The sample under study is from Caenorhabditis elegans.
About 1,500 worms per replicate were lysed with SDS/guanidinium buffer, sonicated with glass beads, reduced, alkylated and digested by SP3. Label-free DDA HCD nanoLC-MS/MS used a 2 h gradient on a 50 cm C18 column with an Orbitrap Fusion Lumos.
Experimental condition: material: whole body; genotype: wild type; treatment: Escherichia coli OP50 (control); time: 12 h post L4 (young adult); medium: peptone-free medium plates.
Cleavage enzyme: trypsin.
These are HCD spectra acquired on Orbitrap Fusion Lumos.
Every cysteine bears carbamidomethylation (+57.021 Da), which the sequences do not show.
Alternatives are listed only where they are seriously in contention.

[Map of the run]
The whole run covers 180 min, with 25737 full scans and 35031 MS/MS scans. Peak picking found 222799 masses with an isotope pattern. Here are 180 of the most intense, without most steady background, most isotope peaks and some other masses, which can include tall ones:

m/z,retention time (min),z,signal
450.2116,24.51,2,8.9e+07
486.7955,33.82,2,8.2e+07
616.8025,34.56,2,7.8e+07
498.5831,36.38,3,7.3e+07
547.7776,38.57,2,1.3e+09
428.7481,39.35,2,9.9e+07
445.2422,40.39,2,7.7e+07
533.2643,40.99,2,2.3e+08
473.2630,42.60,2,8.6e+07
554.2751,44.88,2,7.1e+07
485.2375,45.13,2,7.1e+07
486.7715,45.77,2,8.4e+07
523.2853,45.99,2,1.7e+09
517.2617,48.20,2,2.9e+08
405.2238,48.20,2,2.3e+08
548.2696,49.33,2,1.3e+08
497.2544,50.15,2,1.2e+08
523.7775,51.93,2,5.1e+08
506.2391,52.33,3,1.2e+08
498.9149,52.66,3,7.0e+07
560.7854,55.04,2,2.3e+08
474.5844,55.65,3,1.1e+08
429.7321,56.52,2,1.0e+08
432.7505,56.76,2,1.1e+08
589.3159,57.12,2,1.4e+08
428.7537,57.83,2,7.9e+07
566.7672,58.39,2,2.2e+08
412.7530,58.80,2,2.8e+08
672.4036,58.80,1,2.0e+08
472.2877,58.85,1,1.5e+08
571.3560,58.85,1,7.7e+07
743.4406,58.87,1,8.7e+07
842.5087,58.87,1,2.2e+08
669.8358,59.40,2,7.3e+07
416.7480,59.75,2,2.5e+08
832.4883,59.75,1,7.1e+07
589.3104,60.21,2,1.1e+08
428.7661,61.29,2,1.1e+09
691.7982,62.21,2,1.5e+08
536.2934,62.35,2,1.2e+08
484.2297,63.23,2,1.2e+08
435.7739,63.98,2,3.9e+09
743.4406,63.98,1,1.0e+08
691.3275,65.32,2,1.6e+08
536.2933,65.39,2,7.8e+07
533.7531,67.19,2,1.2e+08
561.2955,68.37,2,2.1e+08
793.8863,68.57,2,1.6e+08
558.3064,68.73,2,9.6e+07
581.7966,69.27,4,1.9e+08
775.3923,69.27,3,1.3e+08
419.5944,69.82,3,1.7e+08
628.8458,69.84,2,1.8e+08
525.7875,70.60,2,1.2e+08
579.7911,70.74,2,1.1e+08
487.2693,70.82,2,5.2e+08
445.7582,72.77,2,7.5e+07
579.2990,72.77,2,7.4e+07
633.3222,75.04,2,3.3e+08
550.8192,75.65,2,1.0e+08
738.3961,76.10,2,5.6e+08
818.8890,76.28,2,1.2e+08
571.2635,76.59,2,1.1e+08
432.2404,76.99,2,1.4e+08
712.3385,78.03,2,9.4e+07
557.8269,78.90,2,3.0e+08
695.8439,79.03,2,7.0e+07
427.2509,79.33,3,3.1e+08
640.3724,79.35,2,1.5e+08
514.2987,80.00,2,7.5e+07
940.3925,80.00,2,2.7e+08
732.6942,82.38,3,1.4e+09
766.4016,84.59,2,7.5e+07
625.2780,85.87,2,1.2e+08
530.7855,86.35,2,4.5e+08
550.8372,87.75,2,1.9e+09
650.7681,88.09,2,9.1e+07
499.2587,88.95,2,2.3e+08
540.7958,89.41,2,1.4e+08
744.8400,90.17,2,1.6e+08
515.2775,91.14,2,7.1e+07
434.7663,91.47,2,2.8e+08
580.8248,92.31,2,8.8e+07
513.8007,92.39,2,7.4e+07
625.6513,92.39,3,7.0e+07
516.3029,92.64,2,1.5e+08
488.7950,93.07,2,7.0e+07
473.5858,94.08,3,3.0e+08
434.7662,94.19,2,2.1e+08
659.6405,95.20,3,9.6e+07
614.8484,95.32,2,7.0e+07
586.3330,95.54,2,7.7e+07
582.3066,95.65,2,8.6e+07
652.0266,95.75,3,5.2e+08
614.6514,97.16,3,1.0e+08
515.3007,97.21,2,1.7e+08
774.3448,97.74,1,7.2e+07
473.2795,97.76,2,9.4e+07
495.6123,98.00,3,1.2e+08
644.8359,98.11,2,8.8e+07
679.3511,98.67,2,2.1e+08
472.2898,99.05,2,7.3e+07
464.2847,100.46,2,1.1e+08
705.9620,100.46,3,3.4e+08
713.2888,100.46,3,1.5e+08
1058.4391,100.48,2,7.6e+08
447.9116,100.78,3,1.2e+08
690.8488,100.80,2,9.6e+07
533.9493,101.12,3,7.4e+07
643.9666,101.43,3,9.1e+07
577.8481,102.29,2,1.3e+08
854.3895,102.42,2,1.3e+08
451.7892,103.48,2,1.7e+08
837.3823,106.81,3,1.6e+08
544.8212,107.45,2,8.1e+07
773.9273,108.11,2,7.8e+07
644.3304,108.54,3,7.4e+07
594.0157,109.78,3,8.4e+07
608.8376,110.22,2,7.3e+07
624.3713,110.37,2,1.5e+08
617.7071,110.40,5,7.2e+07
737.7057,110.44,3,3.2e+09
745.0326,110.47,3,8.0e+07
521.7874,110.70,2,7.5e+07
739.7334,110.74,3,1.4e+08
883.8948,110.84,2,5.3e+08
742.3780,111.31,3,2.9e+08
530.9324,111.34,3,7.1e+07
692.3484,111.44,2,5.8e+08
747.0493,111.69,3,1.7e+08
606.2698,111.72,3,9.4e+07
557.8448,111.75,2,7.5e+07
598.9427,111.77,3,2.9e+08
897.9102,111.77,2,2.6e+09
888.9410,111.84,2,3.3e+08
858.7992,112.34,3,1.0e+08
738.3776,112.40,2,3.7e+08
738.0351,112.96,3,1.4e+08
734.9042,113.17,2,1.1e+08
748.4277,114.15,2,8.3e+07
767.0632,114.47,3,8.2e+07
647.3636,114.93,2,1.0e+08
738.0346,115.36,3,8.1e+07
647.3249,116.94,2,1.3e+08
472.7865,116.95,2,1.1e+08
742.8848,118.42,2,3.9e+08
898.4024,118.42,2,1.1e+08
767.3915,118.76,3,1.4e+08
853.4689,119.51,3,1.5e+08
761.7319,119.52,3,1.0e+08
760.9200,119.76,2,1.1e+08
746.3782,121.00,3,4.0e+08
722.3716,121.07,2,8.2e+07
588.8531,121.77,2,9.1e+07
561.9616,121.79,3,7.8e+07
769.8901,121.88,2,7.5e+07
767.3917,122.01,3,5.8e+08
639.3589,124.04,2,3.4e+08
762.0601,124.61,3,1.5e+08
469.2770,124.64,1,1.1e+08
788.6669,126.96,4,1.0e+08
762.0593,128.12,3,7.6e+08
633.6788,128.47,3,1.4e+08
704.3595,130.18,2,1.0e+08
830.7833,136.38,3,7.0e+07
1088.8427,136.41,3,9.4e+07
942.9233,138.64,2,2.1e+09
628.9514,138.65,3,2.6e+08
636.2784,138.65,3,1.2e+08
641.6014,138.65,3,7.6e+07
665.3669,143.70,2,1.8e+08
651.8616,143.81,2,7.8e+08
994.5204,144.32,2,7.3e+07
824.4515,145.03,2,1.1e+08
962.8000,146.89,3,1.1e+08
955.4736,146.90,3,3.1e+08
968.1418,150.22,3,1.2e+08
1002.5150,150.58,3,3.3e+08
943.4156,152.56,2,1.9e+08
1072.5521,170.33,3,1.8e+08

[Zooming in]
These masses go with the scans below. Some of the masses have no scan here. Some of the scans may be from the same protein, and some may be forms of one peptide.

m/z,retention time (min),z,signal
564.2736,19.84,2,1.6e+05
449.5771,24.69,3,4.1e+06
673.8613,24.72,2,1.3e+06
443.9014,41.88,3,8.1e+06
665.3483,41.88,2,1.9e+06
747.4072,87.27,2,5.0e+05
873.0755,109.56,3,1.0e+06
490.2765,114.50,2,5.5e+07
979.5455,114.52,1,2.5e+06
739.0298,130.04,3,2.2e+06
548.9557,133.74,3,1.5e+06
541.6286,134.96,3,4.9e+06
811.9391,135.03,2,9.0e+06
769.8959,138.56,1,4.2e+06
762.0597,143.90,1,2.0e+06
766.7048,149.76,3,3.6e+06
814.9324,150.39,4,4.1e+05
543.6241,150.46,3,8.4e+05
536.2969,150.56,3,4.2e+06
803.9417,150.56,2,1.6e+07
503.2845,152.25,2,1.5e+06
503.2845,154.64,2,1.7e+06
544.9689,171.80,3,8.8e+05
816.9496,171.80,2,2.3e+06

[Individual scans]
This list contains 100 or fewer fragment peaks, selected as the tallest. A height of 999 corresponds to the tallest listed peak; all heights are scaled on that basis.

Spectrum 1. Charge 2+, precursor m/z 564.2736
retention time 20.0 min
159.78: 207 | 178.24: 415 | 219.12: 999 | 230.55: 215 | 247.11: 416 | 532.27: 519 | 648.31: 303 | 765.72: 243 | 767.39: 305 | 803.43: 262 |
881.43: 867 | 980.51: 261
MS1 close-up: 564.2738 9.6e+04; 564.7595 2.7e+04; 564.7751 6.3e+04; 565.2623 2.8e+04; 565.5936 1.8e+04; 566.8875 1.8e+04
Peak assignments: 767.39 (y6), 881.43 (y7), 980.51 (y8), 247.11 (b2), 219.12 (a2), 532.27 (p-64^2)
Ranking:
#1 M[+15.9949]VNEAEKYK 0.90
Source protein: Heat shock protein hsp-1 (hsp-1, P09446)

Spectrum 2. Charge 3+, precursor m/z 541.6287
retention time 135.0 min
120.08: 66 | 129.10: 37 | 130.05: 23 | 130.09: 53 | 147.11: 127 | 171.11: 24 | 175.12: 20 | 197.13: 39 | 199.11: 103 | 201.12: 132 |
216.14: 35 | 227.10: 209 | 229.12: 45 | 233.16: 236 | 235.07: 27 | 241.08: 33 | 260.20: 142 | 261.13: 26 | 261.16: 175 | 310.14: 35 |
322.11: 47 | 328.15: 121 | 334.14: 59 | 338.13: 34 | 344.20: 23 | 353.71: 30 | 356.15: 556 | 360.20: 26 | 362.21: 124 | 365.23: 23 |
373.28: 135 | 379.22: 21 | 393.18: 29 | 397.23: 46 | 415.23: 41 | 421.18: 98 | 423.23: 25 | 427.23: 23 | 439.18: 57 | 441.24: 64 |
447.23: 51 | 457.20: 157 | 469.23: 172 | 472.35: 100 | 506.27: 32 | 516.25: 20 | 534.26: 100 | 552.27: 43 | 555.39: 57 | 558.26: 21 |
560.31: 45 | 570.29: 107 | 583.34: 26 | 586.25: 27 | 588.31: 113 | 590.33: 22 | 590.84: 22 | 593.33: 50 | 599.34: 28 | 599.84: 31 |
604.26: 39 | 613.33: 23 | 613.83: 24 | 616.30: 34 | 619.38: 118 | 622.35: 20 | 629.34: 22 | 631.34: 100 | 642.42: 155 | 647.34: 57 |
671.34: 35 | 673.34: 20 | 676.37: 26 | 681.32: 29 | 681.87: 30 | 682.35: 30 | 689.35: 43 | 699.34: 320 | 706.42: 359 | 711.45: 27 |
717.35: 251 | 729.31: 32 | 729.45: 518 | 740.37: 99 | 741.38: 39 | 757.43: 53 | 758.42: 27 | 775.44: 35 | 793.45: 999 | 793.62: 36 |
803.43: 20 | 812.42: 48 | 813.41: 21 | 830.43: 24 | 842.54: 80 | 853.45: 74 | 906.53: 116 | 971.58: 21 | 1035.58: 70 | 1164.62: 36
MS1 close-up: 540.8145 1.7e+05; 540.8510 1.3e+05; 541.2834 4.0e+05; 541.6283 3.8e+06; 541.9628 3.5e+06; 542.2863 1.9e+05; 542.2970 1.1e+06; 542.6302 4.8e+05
Peak assignments: 147.11 (y1), 260.20 (y2), 373.28 (y3), 472.35 (y4), 619.38 (y5), 706.42 (y6), 353.71 (y6^2), 793.45 (y7), 397.23 (y7^2), 906.53 (y8), 1035.58 (y9), 1164.62 (y10), 631.34 (y11^2), 681.87 (y12^2), 261.16 (b2), 362.21 (b3), 588.31 (b5), 717.35 (b6), 830.43 (b7), 129.10 (y1-18), 130.09 (y1-17), 555.39 (y5-64), 642.42 (y6-64), 729.45 (y7-64), 775.44 (y7-18), 365.23 (y7-64^2), 842.54 (y8-64), 971.58 (y9-64), 599.34 (y11-64^2), 344.20 (b3-18), 699.34 (b6-18), 812.42 (b7-18), 233.16 (a2), 560.31 (a5), 689.35 (a6), 171.11 (internal-TP-28), 199.11 (internal-TP), 201.12 (internal-IS), 227.10 (internal-PE), 235.07 (internal-SM[+15.9949]), 310.14 (internal-TPE-18), 322.11 (internal-SSM[+15.9949]), 328.15 (internal-TPE), 334.14 (internal-SM[+15.9949]V), 338.13 (internal-PEE-18), 356.15 (internal-PEE), 360.20 (internal-M[+15.9949]VL), 421.18 (internal-SSM[+15.9949]V), 447.23 (internal-SM[+15.9949]VL), 457.20 (internal-TPEE), 469.23 (internal-PEEI), 120.08 (Imm-F), 599.84 (y11-64^2 13C)
Ranking:
#1 IFTPEEISSM[+15.9949]VLLK 0.99
Source protein: Heat shock protein hsp-1 (hsp-1, P09446)

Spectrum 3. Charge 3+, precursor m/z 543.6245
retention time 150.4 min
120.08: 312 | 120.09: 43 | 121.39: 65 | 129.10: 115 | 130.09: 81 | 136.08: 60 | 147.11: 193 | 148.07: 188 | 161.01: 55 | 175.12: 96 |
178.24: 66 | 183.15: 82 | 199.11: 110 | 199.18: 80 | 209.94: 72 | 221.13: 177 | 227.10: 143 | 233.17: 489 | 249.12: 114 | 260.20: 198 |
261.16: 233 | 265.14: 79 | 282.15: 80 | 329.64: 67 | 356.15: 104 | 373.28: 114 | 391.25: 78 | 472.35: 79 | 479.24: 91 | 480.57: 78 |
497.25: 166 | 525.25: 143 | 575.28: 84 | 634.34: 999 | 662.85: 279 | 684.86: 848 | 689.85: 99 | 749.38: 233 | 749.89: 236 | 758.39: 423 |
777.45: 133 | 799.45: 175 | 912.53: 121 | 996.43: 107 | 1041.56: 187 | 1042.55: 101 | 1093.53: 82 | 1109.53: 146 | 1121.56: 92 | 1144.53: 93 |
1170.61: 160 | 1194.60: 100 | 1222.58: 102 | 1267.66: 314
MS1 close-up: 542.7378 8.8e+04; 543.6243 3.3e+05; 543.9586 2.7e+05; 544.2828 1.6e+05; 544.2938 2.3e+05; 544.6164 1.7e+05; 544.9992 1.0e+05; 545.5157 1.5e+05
Relative to scan 2, the neutral mass is about 5.99 Da heavier. Shared peaks include scan 2's b2, y1, y2, y3 and y4. Shifted by that mass, divided by the ion's charge: that scan's y9 to 1041.56, y10 to 1170.61, y11^2 to 634.34, y12^2 to 684.86.
Peak assignments: 147.11 (y1), 260.20 (y2), 373.28 (y3), 472.35 (y4), 777.45 (y7), 1041.56 (y9), 1170.61 (y10), 1267.66 (y11), 634.34 (y11^2), 684.86 (y12^2), 758.39 (y13^2), 261.16 (b2), 129.10 (y1-18), 130.09 (y1-17), 749.38 (y13-18^2), 233.17 (a2), 199.11 (internal-TP), 221.13 (internal-FT-28), 227.10 (internal-PE), 249.12 (internal-FT), 120.08 (Imm-F), 749.89 (y13-18^2 13C)
Ranking:
#1 IFTPEEISSMVLLK plus a sodium ion in place of a proton (+21.982 Da), site not determined 0.90
Source protein: Heat shock protein hsp-1 (hsp-1, P09446)

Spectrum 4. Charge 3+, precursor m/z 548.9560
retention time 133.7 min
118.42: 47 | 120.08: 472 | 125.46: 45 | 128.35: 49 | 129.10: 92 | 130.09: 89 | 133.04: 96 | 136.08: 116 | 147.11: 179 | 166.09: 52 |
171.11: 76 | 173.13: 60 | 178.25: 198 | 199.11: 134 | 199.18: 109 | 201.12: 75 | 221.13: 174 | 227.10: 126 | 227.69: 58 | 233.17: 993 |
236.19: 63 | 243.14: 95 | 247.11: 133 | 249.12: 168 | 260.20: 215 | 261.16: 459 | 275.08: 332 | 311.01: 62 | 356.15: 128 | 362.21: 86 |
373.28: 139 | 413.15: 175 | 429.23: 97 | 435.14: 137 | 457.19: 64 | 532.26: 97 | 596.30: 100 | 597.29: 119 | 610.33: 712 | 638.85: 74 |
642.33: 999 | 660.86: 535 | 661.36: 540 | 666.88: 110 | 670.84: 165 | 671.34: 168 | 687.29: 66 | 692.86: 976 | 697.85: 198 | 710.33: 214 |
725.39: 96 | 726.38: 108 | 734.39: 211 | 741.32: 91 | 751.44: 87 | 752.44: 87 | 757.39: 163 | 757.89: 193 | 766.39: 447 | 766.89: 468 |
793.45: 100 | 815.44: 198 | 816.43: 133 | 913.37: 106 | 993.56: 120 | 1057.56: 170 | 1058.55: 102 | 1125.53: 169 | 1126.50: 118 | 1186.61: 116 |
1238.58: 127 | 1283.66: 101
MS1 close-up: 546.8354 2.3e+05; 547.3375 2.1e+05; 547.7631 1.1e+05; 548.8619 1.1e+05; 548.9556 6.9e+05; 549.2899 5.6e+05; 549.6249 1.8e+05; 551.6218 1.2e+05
Relative to scan 3, this peptide measures about 15.99 Da heavier. Shared peaks include that scan's b2, y1, y2 and y3. Shifted by that mass, divided by the ion's charge: scan 3's y7 to 793.45, y9 to 1057.56, y10 to 1186.61, y11 to 1283.66, y11^2 to 642.33.
Peak assignments: 147.11 (y1), 260.20 (y2), 373.28 (y3), 793.45 (y7), 1057.56 (y9), 1186.61 (y10), 1283.66 (y11), 642.33 (y11^2), 692.86 (y12^2), 766.39 (y13^2), 261.16 (b2), 362.21 (b3), 129.10 (y1-18), 130.09 (y1-17), 993.56 (y9-64), 610.33 (y11-64^2), 660.86 (y12-64^2), 734.39 (y13-64^2), 757.39 (y13-18^2), 233.17 (a2), 171.11 (internal-TP-28), 173.13 (internal-IS-28), 199.11 (internal-TP), 201.12 (internal-IS), 221.13 (internal-FT-28), 227.10 (internal-PE), 249.12 (internal-FT), 120.08 (Imm-F), 661.36 (y12-64^2 13C), 757.89 (y13-18^2 13C), 766.89 (y13^2 13C)
Ranking:
#1 IFTPEEISSM[+15.9949]VLLK with a sodium ion in place of a proton (+21.982 Da) (unlocalised) 0.90
Source protein: Heat shock protein hsp-1 (hsp-1, P09446)

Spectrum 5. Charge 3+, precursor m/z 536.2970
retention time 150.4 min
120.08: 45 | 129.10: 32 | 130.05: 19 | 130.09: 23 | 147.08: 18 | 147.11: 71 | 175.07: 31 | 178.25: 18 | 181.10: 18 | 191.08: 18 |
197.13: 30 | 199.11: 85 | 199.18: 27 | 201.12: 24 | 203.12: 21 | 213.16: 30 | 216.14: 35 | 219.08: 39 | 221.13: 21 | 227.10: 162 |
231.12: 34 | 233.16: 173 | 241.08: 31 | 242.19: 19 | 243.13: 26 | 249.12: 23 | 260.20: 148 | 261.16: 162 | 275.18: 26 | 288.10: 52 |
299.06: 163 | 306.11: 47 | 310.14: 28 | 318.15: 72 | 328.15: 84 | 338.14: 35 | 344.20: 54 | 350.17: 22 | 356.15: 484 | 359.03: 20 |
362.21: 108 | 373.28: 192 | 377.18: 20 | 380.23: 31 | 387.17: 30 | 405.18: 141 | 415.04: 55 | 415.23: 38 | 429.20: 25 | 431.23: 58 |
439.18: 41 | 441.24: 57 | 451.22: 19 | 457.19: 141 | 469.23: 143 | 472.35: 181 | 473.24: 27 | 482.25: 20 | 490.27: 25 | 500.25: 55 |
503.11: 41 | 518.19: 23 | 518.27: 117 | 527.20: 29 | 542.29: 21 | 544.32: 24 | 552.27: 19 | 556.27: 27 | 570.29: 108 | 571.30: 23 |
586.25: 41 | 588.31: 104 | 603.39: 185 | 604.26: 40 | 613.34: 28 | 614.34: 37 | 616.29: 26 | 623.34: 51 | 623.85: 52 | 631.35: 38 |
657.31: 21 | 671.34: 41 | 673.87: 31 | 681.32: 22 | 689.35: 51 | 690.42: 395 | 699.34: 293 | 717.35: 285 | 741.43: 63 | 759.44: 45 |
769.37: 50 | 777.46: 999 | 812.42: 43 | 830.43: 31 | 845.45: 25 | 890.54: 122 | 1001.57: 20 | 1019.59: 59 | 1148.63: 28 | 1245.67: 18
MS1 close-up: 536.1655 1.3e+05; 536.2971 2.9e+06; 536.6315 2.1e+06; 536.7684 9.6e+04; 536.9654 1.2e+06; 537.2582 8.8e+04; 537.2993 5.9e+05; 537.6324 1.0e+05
Compared with scan 2, the neutral mass is about 16.00 Da lighter. Shared peaks include scan 2's b3, b5, b6, b7, y1, y2, y3 and y4. Moved by the same mass: that scan's y5 to 603.39, y6 to 690.42, y7 to 777.46, y8 to 890.54, y9 to 1019.59.
Peak assignments: 147.11 (y1), 260.20 (y2), 373.28 (y3), 472.35 (y4), 603.39 (y5), 690.42 (y6), 777.46 (y7), 890.54 (y8), 1019.59 (y9), 1148.63 (y10), 1245.67 (y11), 623.34 (y11^2), 673.87 (y12^2), 261.16 (b2), 362.21 (b3), 588.31 (b5), 717.35 (b6), 830.43 (b7), 129.10 (y1-18), 130.09 (y1-17), 242.19 (y2-18), 759.44 (y7-18), 380.23 (y7-18^2), 1001.57 (y9-18), 614.34 (y11-18^2), 344.20 (b3-18), 570.29 (b5-18), 699.34 (b6-18), 812.42 (b7-18), 233.16 (a2), 689.35 (a6), 147.08 (internal-SS-28), 175.07 (internal-SS), 181.10 (internal-TP-18), 191.08 (internal-SM-28), 199.11 (internal-TP), 201.12 (internal-IS), 203.12 (internal-MV-28), 213.16 (internal-VL), 219.08 (internal-SM), 221.13 (internal-FT-28), 227.10 (internal-PE), 231.12 (internal-MV), 243.13 (internal-EI), 249.12 (internal-FT), 288.10 (internal-SSM-18), 306.11 (internal-SSM), 310.14 (internal-TPE-18), 318.15 (internal-SMV), 328.15 (internal-TPE), 338.14 (internal-PEE-18), 356.15 (internal-PEE), 405.18 (internal-SSMV), 431.23 (internal-SMVL), 457.19 (internal-TPEE), 469.23 (internal-PEEI), 120.08 (Imm-F), 623.85 (y11^2 13C)
Ranking:
#1 IFTPEEISSMVLLK 0.99
Source protein: Heat shock protein hsp-1 (hsp-1, P09446)

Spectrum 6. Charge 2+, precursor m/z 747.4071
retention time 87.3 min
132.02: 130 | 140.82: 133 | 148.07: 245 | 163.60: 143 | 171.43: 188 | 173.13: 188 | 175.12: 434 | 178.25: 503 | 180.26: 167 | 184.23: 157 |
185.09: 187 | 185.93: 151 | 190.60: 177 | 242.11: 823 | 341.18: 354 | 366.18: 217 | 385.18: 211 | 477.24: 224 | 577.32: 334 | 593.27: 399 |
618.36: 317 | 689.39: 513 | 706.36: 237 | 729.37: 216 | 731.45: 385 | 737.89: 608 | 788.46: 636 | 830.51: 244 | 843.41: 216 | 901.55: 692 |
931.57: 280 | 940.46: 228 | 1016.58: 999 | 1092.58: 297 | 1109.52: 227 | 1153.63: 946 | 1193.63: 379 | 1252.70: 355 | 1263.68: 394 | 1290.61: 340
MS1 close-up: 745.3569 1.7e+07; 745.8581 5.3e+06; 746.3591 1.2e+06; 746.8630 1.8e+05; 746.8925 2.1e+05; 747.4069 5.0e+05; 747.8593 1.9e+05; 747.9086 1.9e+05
Peak assignments: 175.12 (y1), 477.24 (y5), 689.39 (y7), 788.46 (y8), 901.55 (y9), 1016.58 (y10), 1153.63 (y11), 577.32 (y11^2), 1252.70 (y12), 242.11 (b2), 341.18 (b3), 593.27 (b5), 366.18 (internal-HDI)
Ranking:
#1 [+26.0157]-SQVHDIVLVGGSTR 0.80
Source protein: Heat shock protein hsp-1 (hsp-1, P09446), if the peptide is right

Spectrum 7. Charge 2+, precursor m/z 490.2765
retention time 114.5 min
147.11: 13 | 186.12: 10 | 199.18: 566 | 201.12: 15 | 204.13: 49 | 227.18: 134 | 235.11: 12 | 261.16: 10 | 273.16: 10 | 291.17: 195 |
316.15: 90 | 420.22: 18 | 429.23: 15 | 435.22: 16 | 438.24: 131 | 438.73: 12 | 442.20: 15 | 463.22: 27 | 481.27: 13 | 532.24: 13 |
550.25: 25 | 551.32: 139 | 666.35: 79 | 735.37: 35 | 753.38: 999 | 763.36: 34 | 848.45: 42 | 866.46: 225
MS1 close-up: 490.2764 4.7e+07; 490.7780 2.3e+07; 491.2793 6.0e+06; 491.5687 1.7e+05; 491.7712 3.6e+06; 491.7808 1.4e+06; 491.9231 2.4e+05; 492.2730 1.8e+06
Peak assignments: 147.11 (y1), 204.13 (y2), 291.17 (y3), 438.24 (y4), 551.32 (y5), 666.35 (y6), 753.38 (y7), 866.46 (y8), 227.18 (b2), 429.23 (b4), 186.12 (y2-18), 273.16 (y3-18), 420.22 (y4-18), 735.37 (y7-18), 848.45 (y8-18), 199.18 (a2), 481.27 (p-18^2), 201.12 (internal-LS), 235.11 (internal-FS), 261.16 (internal-LF), 316.15 (internal-LSD), 463.22 (internal-SDLF)
Ranking:
#1 LLSDLFSGK 0.99
Source protein: Heat shock protein hsp-1 (hsp-1, P09446)

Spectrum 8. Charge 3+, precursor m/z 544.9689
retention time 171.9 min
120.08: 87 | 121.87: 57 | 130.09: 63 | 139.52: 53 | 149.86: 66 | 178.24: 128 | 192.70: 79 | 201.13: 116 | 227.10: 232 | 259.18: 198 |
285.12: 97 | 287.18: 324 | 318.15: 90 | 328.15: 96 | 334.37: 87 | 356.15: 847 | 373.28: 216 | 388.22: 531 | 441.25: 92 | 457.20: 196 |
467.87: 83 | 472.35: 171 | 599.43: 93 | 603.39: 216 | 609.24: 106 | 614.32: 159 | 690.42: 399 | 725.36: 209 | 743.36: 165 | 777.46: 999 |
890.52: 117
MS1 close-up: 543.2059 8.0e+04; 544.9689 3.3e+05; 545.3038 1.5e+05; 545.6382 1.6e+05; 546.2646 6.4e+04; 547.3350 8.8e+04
Against scan 5, this peptide measures about 26.02 Da heavier. The peaks in common include scan 5's y3, y4, y5, y6 and y7. Shifted by that mass: that scan's b2 to 287.18, b3 to 388.22, b5 to 614.32, b6 to 743.36.
Peak assignments: 373.28 (y3), 472.35 (y4), 603.39 (y5), 690.42 (y6), 777.46 (y7), 287.18 (b2), 388.22 (b3), 614.32 (b5), 743.36 (b6), 130.09 (y1-17), 259.18 (a2), 201.13 (internal-IS), 227.10 (internal-PE), 318.15 (internal-SMV), 328.15 (internal-TPE), 356.15 (internal-PEE), 457.20 (internal-TPEE), 120.08 (Imm-F)
Ranking:
#1 [+26.0157]-IFTPEEISSMVLLK 0.90
Source protein: Heat shock protein hsp-1 (hsp-1, P09446)

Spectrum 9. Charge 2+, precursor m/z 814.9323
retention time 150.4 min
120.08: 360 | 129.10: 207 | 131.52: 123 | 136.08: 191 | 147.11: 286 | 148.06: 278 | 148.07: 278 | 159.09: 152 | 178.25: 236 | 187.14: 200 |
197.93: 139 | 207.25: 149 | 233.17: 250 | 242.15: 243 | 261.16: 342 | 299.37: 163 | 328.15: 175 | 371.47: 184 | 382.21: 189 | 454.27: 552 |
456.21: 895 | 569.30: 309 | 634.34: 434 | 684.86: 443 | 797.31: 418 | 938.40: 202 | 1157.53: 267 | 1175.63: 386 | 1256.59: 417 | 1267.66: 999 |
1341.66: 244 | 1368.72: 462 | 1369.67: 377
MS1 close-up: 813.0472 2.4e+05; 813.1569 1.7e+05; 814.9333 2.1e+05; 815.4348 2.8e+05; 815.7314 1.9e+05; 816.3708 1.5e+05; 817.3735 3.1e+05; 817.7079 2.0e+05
Peak assignments: 147.11 (y1), 1267.66 (y11), 634.34 (y11^2), 1368.72 (y12), 684.86 (y12^2), 261.16 (b2), 1157.53 (b10), 1256.59 (b11), 1369.67 (b12), 129.10 (y1-18), 233.17 (a2), 120.08 (Imm-F)
Ranking:
#1 IFTPEEISSMVLLK + a sodium ion in place of a proton (+21.982 Da) (site open) 0.40
Source protein: Heat shock protein hsp-1 (hsp-1, P09446), if the peptide is right

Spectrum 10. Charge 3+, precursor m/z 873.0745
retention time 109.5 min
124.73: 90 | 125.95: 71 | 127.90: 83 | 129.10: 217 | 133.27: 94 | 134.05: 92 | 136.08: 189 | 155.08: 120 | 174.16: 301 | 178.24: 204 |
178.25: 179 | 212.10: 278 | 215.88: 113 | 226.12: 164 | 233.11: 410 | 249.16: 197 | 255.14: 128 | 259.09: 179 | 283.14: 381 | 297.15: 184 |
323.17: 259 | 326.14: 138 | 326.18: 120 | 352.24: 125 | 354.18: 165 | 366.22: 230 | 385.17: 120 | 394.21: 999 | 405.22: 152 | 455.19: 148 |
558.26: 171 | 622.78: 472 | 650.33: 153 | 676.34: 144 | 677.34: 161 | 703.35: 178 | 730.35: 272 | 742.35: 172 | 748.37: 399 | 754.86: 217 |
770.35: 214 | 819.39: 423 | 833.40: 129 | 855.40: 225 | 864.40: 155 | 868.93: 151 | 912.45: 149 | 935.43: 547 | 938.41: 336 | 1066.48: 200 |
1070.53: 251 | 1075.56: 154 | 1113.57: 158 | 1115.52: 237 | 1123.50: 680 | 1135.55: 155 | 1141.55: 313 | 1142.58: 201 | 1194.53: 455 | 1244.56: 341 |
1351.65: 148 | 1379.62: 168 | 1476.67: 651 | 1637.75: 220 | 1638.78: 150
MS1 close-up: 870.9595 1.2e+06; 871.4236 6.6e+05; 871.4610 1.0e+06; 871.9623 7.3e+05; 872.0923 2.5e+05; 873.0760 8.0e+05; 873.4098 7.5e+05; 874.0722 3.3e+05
Peak assignments: 134.05 (y1), 233.11 (y2), 938.41 (y9), 1066.48 (y11), 1123.50 (y12), 1194.53 (y13), 1379.62 (y16), 1476.67 (y17), 405.22 (b3), 748.37 (b8), 1070.53 (b12), 730.35 (b8-18), 249.16 (a2), 212.10 (internal-PGG), 226.12 (internal-GAP), 283.14 (internal-GGAP), 323.17 (internal-GAPP), 354.18 (internal-PGGAA), 394.21 (internal-PPGAA), 136.08 (Imm-Y)
Ranking:
#1 LYQSAGGAPPGAAPGGAAGGAGGPTIEEVD + a sodium ion in place of a proton (+21.982 Da) (site open) 0.40
Source protein: Heat shock protein hsp-1 (hsp-1, P09446), if the peptide is right

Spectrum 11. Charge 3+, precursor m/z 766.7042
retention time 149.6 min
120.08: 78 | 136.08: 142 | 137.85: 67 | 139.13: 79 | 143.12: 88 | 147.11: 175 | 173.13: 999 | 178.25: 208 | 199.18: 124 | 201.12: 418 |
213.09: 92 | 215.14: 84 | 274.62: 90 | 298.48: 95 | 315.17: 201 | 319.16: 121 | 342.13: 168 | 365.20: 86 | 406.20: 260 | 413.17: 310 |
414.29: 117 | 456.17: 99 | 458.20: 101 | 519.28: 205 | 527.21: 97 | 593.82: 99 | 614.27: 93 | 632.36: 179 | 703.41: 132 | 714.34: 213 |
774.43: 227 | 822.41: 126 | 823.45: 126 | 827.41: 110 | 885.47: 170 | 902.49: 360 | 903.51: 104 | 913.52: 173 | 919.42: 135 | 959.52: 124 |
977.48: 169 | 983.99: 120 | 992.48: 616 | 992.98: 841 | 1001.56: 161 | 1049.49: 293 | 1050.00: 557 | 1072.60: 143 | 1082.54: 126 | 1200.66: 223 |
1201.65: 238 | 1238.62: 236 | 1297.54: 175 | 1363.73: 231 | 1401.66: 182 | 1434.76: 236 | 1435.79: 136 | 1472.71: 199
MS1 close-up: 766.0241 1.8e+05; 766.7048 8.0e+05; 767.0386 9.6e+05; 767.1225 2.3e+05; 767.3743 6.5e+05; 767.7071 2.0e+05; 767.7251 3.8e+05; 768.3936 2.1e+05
Peak assignments: 147.11 (y1), 319.16 (y3), 406.20 (y4), 519.28 (y5), 632.36 (y6), 703.41 (y7), 774.43 (y8), 902.49 (y9), 1001.56 (y10), 1072.60 (y11), 1200.66 (y13), 1363.73 (y14), 1434.76 (y15), 992.48 (y20^2), 1049.49 (y21^2), 201.12 (b2), 315.17 (b3), 1297.54 (b13), 885.47 (y9-17), 173.13 (a2), 136.08 (Imm-Y), 992.98 (y20^2 13C)
Ranking:
#1 SINPDEAVAYGAAVQAAILSGDK with a potassium ion in place of a proton (+37.956 Da); the site is not settled 0.90
Source protein: Heat shock protein hsp-1 (hsp-1, P09446)

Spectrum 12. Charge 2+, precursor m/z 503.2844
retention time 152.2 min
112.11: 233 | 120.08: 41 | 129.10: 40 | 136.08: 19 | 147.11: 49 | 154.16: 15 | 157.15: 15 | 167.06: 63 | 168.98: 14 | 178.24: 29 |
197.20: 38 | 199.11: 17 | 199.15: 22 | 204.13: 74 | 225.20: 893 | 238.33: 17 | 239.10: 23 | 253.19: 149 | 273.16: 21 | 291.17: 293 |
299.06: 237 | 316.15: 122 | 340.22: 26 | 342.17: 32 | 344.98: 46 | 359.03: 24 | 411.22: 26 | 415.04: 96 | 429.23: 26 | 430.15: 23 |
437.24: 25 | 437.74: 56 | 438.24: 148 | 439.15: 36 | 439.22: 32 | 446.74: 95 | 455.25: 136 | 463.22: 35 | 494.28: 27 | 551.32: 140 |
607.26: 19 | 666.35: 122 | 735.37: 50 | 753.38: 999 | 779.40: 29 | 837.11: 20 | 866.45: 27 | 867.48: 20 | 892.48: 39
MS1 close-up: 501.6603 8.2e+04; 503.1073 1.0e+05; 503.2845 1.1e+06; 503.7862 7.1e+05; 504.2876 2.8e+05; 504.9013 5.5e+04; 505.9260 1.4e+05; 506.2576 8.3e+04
Peak assignments: nothing assigned
Ranking: unknown

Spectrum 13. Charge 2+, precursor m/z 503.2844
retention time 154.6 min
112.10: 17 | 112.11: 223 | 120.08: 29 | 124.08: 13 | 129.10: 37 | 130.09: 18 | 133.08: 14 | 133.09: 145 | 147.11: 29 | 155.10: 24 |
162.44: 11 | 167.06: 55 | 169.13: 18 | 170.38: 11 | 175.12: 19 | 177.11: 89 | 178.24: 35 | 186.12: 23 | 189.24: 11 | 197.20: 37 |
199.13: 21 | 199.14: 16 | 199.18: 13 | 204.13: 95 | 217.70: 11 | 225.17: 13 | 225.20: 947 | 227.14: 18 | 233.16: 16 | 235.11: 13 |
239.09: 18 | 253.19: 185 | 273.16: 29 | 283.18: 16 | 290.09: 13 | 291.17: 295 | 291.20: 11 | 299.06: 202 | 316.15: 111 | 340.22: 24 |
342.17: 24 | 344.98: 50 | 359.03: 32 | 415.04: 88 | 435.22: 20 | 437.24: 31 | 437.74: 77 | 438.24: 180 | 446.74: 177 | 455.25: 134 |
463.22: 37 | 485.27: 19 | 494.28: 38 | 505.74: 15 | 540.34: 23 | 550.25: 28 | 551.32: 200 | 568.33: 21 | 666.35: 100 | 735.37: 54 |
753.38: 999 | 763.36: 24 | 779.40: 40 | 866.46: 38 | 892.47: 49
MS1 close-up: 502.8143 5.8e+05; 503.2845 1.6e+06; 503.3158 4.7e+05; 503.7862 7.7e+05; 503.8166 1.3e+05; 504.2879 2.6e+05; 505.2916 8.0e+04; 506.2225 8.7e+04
Relative to scan 7, this peptide measures about 26.02 Da heavier. The peaks in common include that scan's y1, y2, y3, y4, y5, y6, y7 and y8. Shifted by that mass: scan 7's b2 to 253.19, b4 to 455.25.
Peak assignments: 147.11 (y1), 204.13 (y2), 291.17 (y3), 438.24 (y4), 551.32 (y5), 666.35 (y6), 753.38 (y7), 866.46 (y8), 253.19 (b2), 340.22 (b3), 455.25 (b4), 568.33 (b5), 129.10 (y1-18), 130.09 (y1-17), 186.12 (y2-18), 273.16 (y3-18), 735.37 (y7-18), 437.24 (b4-18), 112.11 (a1), 225.20 (a2), 540.34 (a5), 494.28 (p-18^2), 235.11 (internal-FS), 316.15 (internal-LSD), 463.22 (internal-SDLF), 120.08 (Imm-F)
Ranking:
#1 [+26.0157]-LLSDLFSGK 0.75
Source protein: Heat shock protein hsp-1 (hsp-1, P09446), if the peptide is right

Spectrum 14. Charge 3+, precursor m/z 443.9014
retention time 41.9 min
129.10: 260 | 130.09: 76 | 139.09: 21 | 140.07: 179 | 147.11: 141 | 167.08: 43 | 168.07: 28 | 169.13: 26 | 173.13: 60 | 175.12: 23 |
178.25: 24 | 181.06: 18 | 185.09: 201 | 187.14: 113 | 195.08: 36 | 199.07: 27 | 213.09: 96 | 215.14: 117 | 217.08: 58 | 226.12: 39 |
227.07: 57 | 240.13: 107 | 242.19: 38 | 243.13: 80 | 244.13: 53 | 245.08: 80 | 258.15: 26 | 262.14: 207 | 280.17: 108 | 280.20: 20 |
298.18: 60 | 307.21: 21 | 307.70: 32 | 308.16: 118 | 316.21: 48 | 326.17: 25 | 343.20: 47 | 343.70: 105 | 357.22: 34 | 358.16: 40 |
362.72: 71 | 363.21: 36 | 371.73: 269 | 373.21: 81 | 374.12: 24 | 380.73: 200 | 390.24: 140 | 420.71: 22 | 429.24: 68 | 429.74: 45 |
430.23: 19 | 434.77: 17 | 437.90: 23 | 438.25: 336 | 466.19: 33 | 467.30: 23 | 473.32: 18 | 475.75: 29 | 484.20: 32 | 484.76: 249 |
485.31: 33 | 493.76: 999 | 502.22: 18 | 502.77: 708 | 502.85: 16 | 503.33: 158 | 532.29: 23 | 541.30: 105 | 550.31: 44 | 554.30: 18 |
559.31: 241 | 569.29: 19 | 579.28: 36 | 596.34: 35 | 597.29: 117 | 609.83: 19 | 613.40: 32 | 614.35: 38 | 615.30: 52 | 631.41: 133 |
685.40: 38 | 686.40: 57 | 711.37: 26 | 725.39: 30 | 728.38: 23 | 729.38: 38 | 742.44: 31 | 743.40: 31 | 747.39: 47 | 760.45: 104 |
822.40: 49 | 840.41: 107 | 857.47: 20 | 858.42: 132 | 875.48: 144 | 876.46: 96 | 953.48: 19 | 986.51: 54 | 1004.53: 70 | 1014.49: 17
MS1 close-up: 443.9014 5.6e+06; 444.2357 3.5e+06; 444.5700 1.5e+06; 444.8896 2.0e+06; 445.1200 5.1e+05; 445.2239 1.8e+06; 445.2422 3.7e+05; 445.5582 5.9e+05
Peak assignments: 147.11 (y1), 262.14 (y2), 390.24 (y3), 631.41 (y5), 316.21 (y5^2), 760.45 (y6), 380.73 (y6^2), 875.48 (y7), 438.25 (y7^2), 1004.53 (y8), 502.77 (y8^2), 559.31 (y9^2), 609.83 (y10^2), 213.09 (b2), 326.17 (b3), 129.10 (y1-18), 130.09 (y1-17), 244.13 (y2-18), 373.21 (y3-17), 485.31 (y4-18), 613.40 (y5-18), 307.21 (y5-18^2), 307.70 (y5-17^2), 371.73 (y6-18^2), 857.47 (y7-18), 429.24 (y7-18^2), 429.74 (y7-17^2), 986.51 (y8-18), 493.76 (y8-18^2), 550.31 (y9-18^2), 195.08 (b2-18), 308.16 (b3-18), 185.09 (a2), 298.18 (a3), 437.90 (p-18^3), 187.14 (internal-TI-28), 215.14 (internal-TI), 217.08 (internal-ED-28), 227.07 (internal-ED-18), 240.13 (internal-EK-18), 242.19 (internal-KL), 243.13 (internal-IE), 245.08 (internal-ED), 258.15 (internal-EK), 357.22 (internal-LKD), 358.16 (internal-IED), 374.12 (internal-EDE), 502.22 (internal-EDEK)
Ranking:
#1 [-17.0265]-QTIEDEKLKDK 0.99
Source protein: Heat shock protein hsp-1 (hsp-1, P09446)

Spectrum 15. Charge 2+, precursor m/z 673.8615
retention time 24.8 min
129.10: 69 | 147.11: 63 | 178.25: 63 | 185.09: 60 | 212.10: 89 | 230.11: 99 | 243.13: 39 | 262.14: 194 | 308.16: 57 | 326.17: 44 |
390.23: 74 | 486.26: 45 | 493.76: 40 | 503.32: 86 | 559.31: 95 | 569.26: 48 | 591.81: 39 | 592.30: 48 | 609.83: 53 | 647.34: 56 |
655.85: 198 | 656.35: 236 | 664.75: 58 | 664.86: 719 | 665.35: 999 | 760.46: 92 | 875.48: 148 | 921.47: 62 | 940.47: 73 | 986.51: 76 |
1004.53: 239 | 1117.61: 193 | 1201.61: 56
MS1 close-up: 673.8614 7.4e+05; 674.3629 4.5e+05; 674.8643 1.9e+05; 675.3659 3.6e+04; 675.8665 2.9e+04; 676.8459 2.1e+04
Compared with scan 14, this peptide measures about 17.03 Da heavier. The peaks in common include that scan's y1, y2, y3, y6, y7, y8, y9^2 and y10^2. Shifted by that mass: that scan's b2 to 230.11.
Peak assignments: 147.11 (y1), 262.14 (y2), 390.23 (y3), 503.32 (y4), 760.46 (y6), 875.48 (y7), 1004.53 (y8), 1117.61 (y9), 559.31 (y9^2), 609.83 (y10^2), 230.11 (b2), 129.10 (y1-18), 986.51 (y8-18), 493.76 (y8-18^2), 212.10 (b2-18), 326.17 (b3-17), 569.26 (b5-18), 940.47 (b8-17), 591.81 (b10-18^2), 592.30 (b10-17^2), 664.86 (p-18^2), 665.35 (p-17^2), 243.13 (internal-IE), 486.26 (internal-DEKL)
Ranking:
#1 QTIEDEKLKDK 0.99
Source protein: Heat shock protein hsp-1 (hsp-1, P09446)

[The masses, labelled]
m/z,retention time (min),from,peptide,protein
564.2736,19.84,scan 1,M[+15.9949]VNEAEKYK,hsp-1
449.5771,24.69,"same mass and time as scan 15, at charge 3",QTIEDEKLKDK,hsp-1
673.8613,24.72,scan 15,QTIEDEKLKDK,hsp-1
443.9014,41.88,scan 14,[-17.0265]-QTIEDEKLKDK,hsp-1
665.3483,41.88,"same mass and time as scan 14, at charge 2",[-17.0265]-QTIEDEKLKDK,hsp-1
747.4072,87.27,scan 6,[+26.0157]-SQVHDIVLVGGSTR (uncertain),"hsp-1, if the peptide is right"
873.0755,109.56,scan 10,LYQSAGGAPPGAAPGGAAGGAGGPTIEEVD with a sodium ion in place of a proton (+21.982 Da) (unlocalised) (only a guess),"hsp-1, if the peptide is right"
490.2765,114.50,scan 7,LLSDLFSGK,hsp-1
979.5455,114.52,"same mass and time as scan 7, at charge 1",LLSDLFSGK,hsp-1
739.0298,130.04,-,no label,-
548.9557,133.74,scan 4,"IFTPEEISSM[+15.9949]VLLK, carrying a sodium ion in place of a proton (+21.982 Da) at an undetermined site",hsp-1
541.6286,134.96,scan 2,IFTPEEISSM[+15.9949]VLLK,hsp-1
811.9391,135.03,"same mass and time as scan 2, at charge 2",IFTPEEISSM[+15.9949]VLLK,hsp-1
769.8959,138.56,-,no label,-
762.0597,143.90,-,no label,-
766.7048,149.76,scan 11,"SINPDEAVAYGAAVQAAILSGDK plus a potassium ion in place of a proton (+37.956 Da), site not determined",hsp-1
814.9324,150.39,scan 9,IFTPEEISSMVLLK + a sodium ion in place of a proton (+21.982 Da) (site open) (only a guess),"hsp-1, if the peptide is right"
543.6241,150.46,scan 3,"IFTPEEISSMVLLK, carrying a sodium ion in place of a proton (+21.982 Da) at an undetermined site",hsp-1
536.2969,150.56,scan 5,IFTPEEISSMVLLK,hsp-1
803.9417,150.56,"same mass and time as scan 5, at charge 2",IFTPEEISSMVLLK,hsp-1
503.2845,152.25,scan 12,no label,-
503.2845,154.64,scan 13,[+26.0157]-LLSDLFSGK (uncertain),"hsp-1, if the peptide is right"
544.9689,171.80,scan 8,[+26.0157]-IFTPEEISSMVLLK,hsp-1
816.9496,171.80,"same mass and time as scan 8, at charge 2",[+26.0157]-IFTPEEISSMVLLK,hsp-1

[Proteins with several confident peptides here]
- Scans 1, 2, 3, 4, 5, 7, 8, 11, 14 and 15: 5 peptides of Heat shock protein hsp-1 (hsp-1, P09446). These scans cover residues 114-127, 350-358, 363-385, 519-527 and 552-562 of its 640 residues. Scans 6, 9, 10 and 13 may belong here too.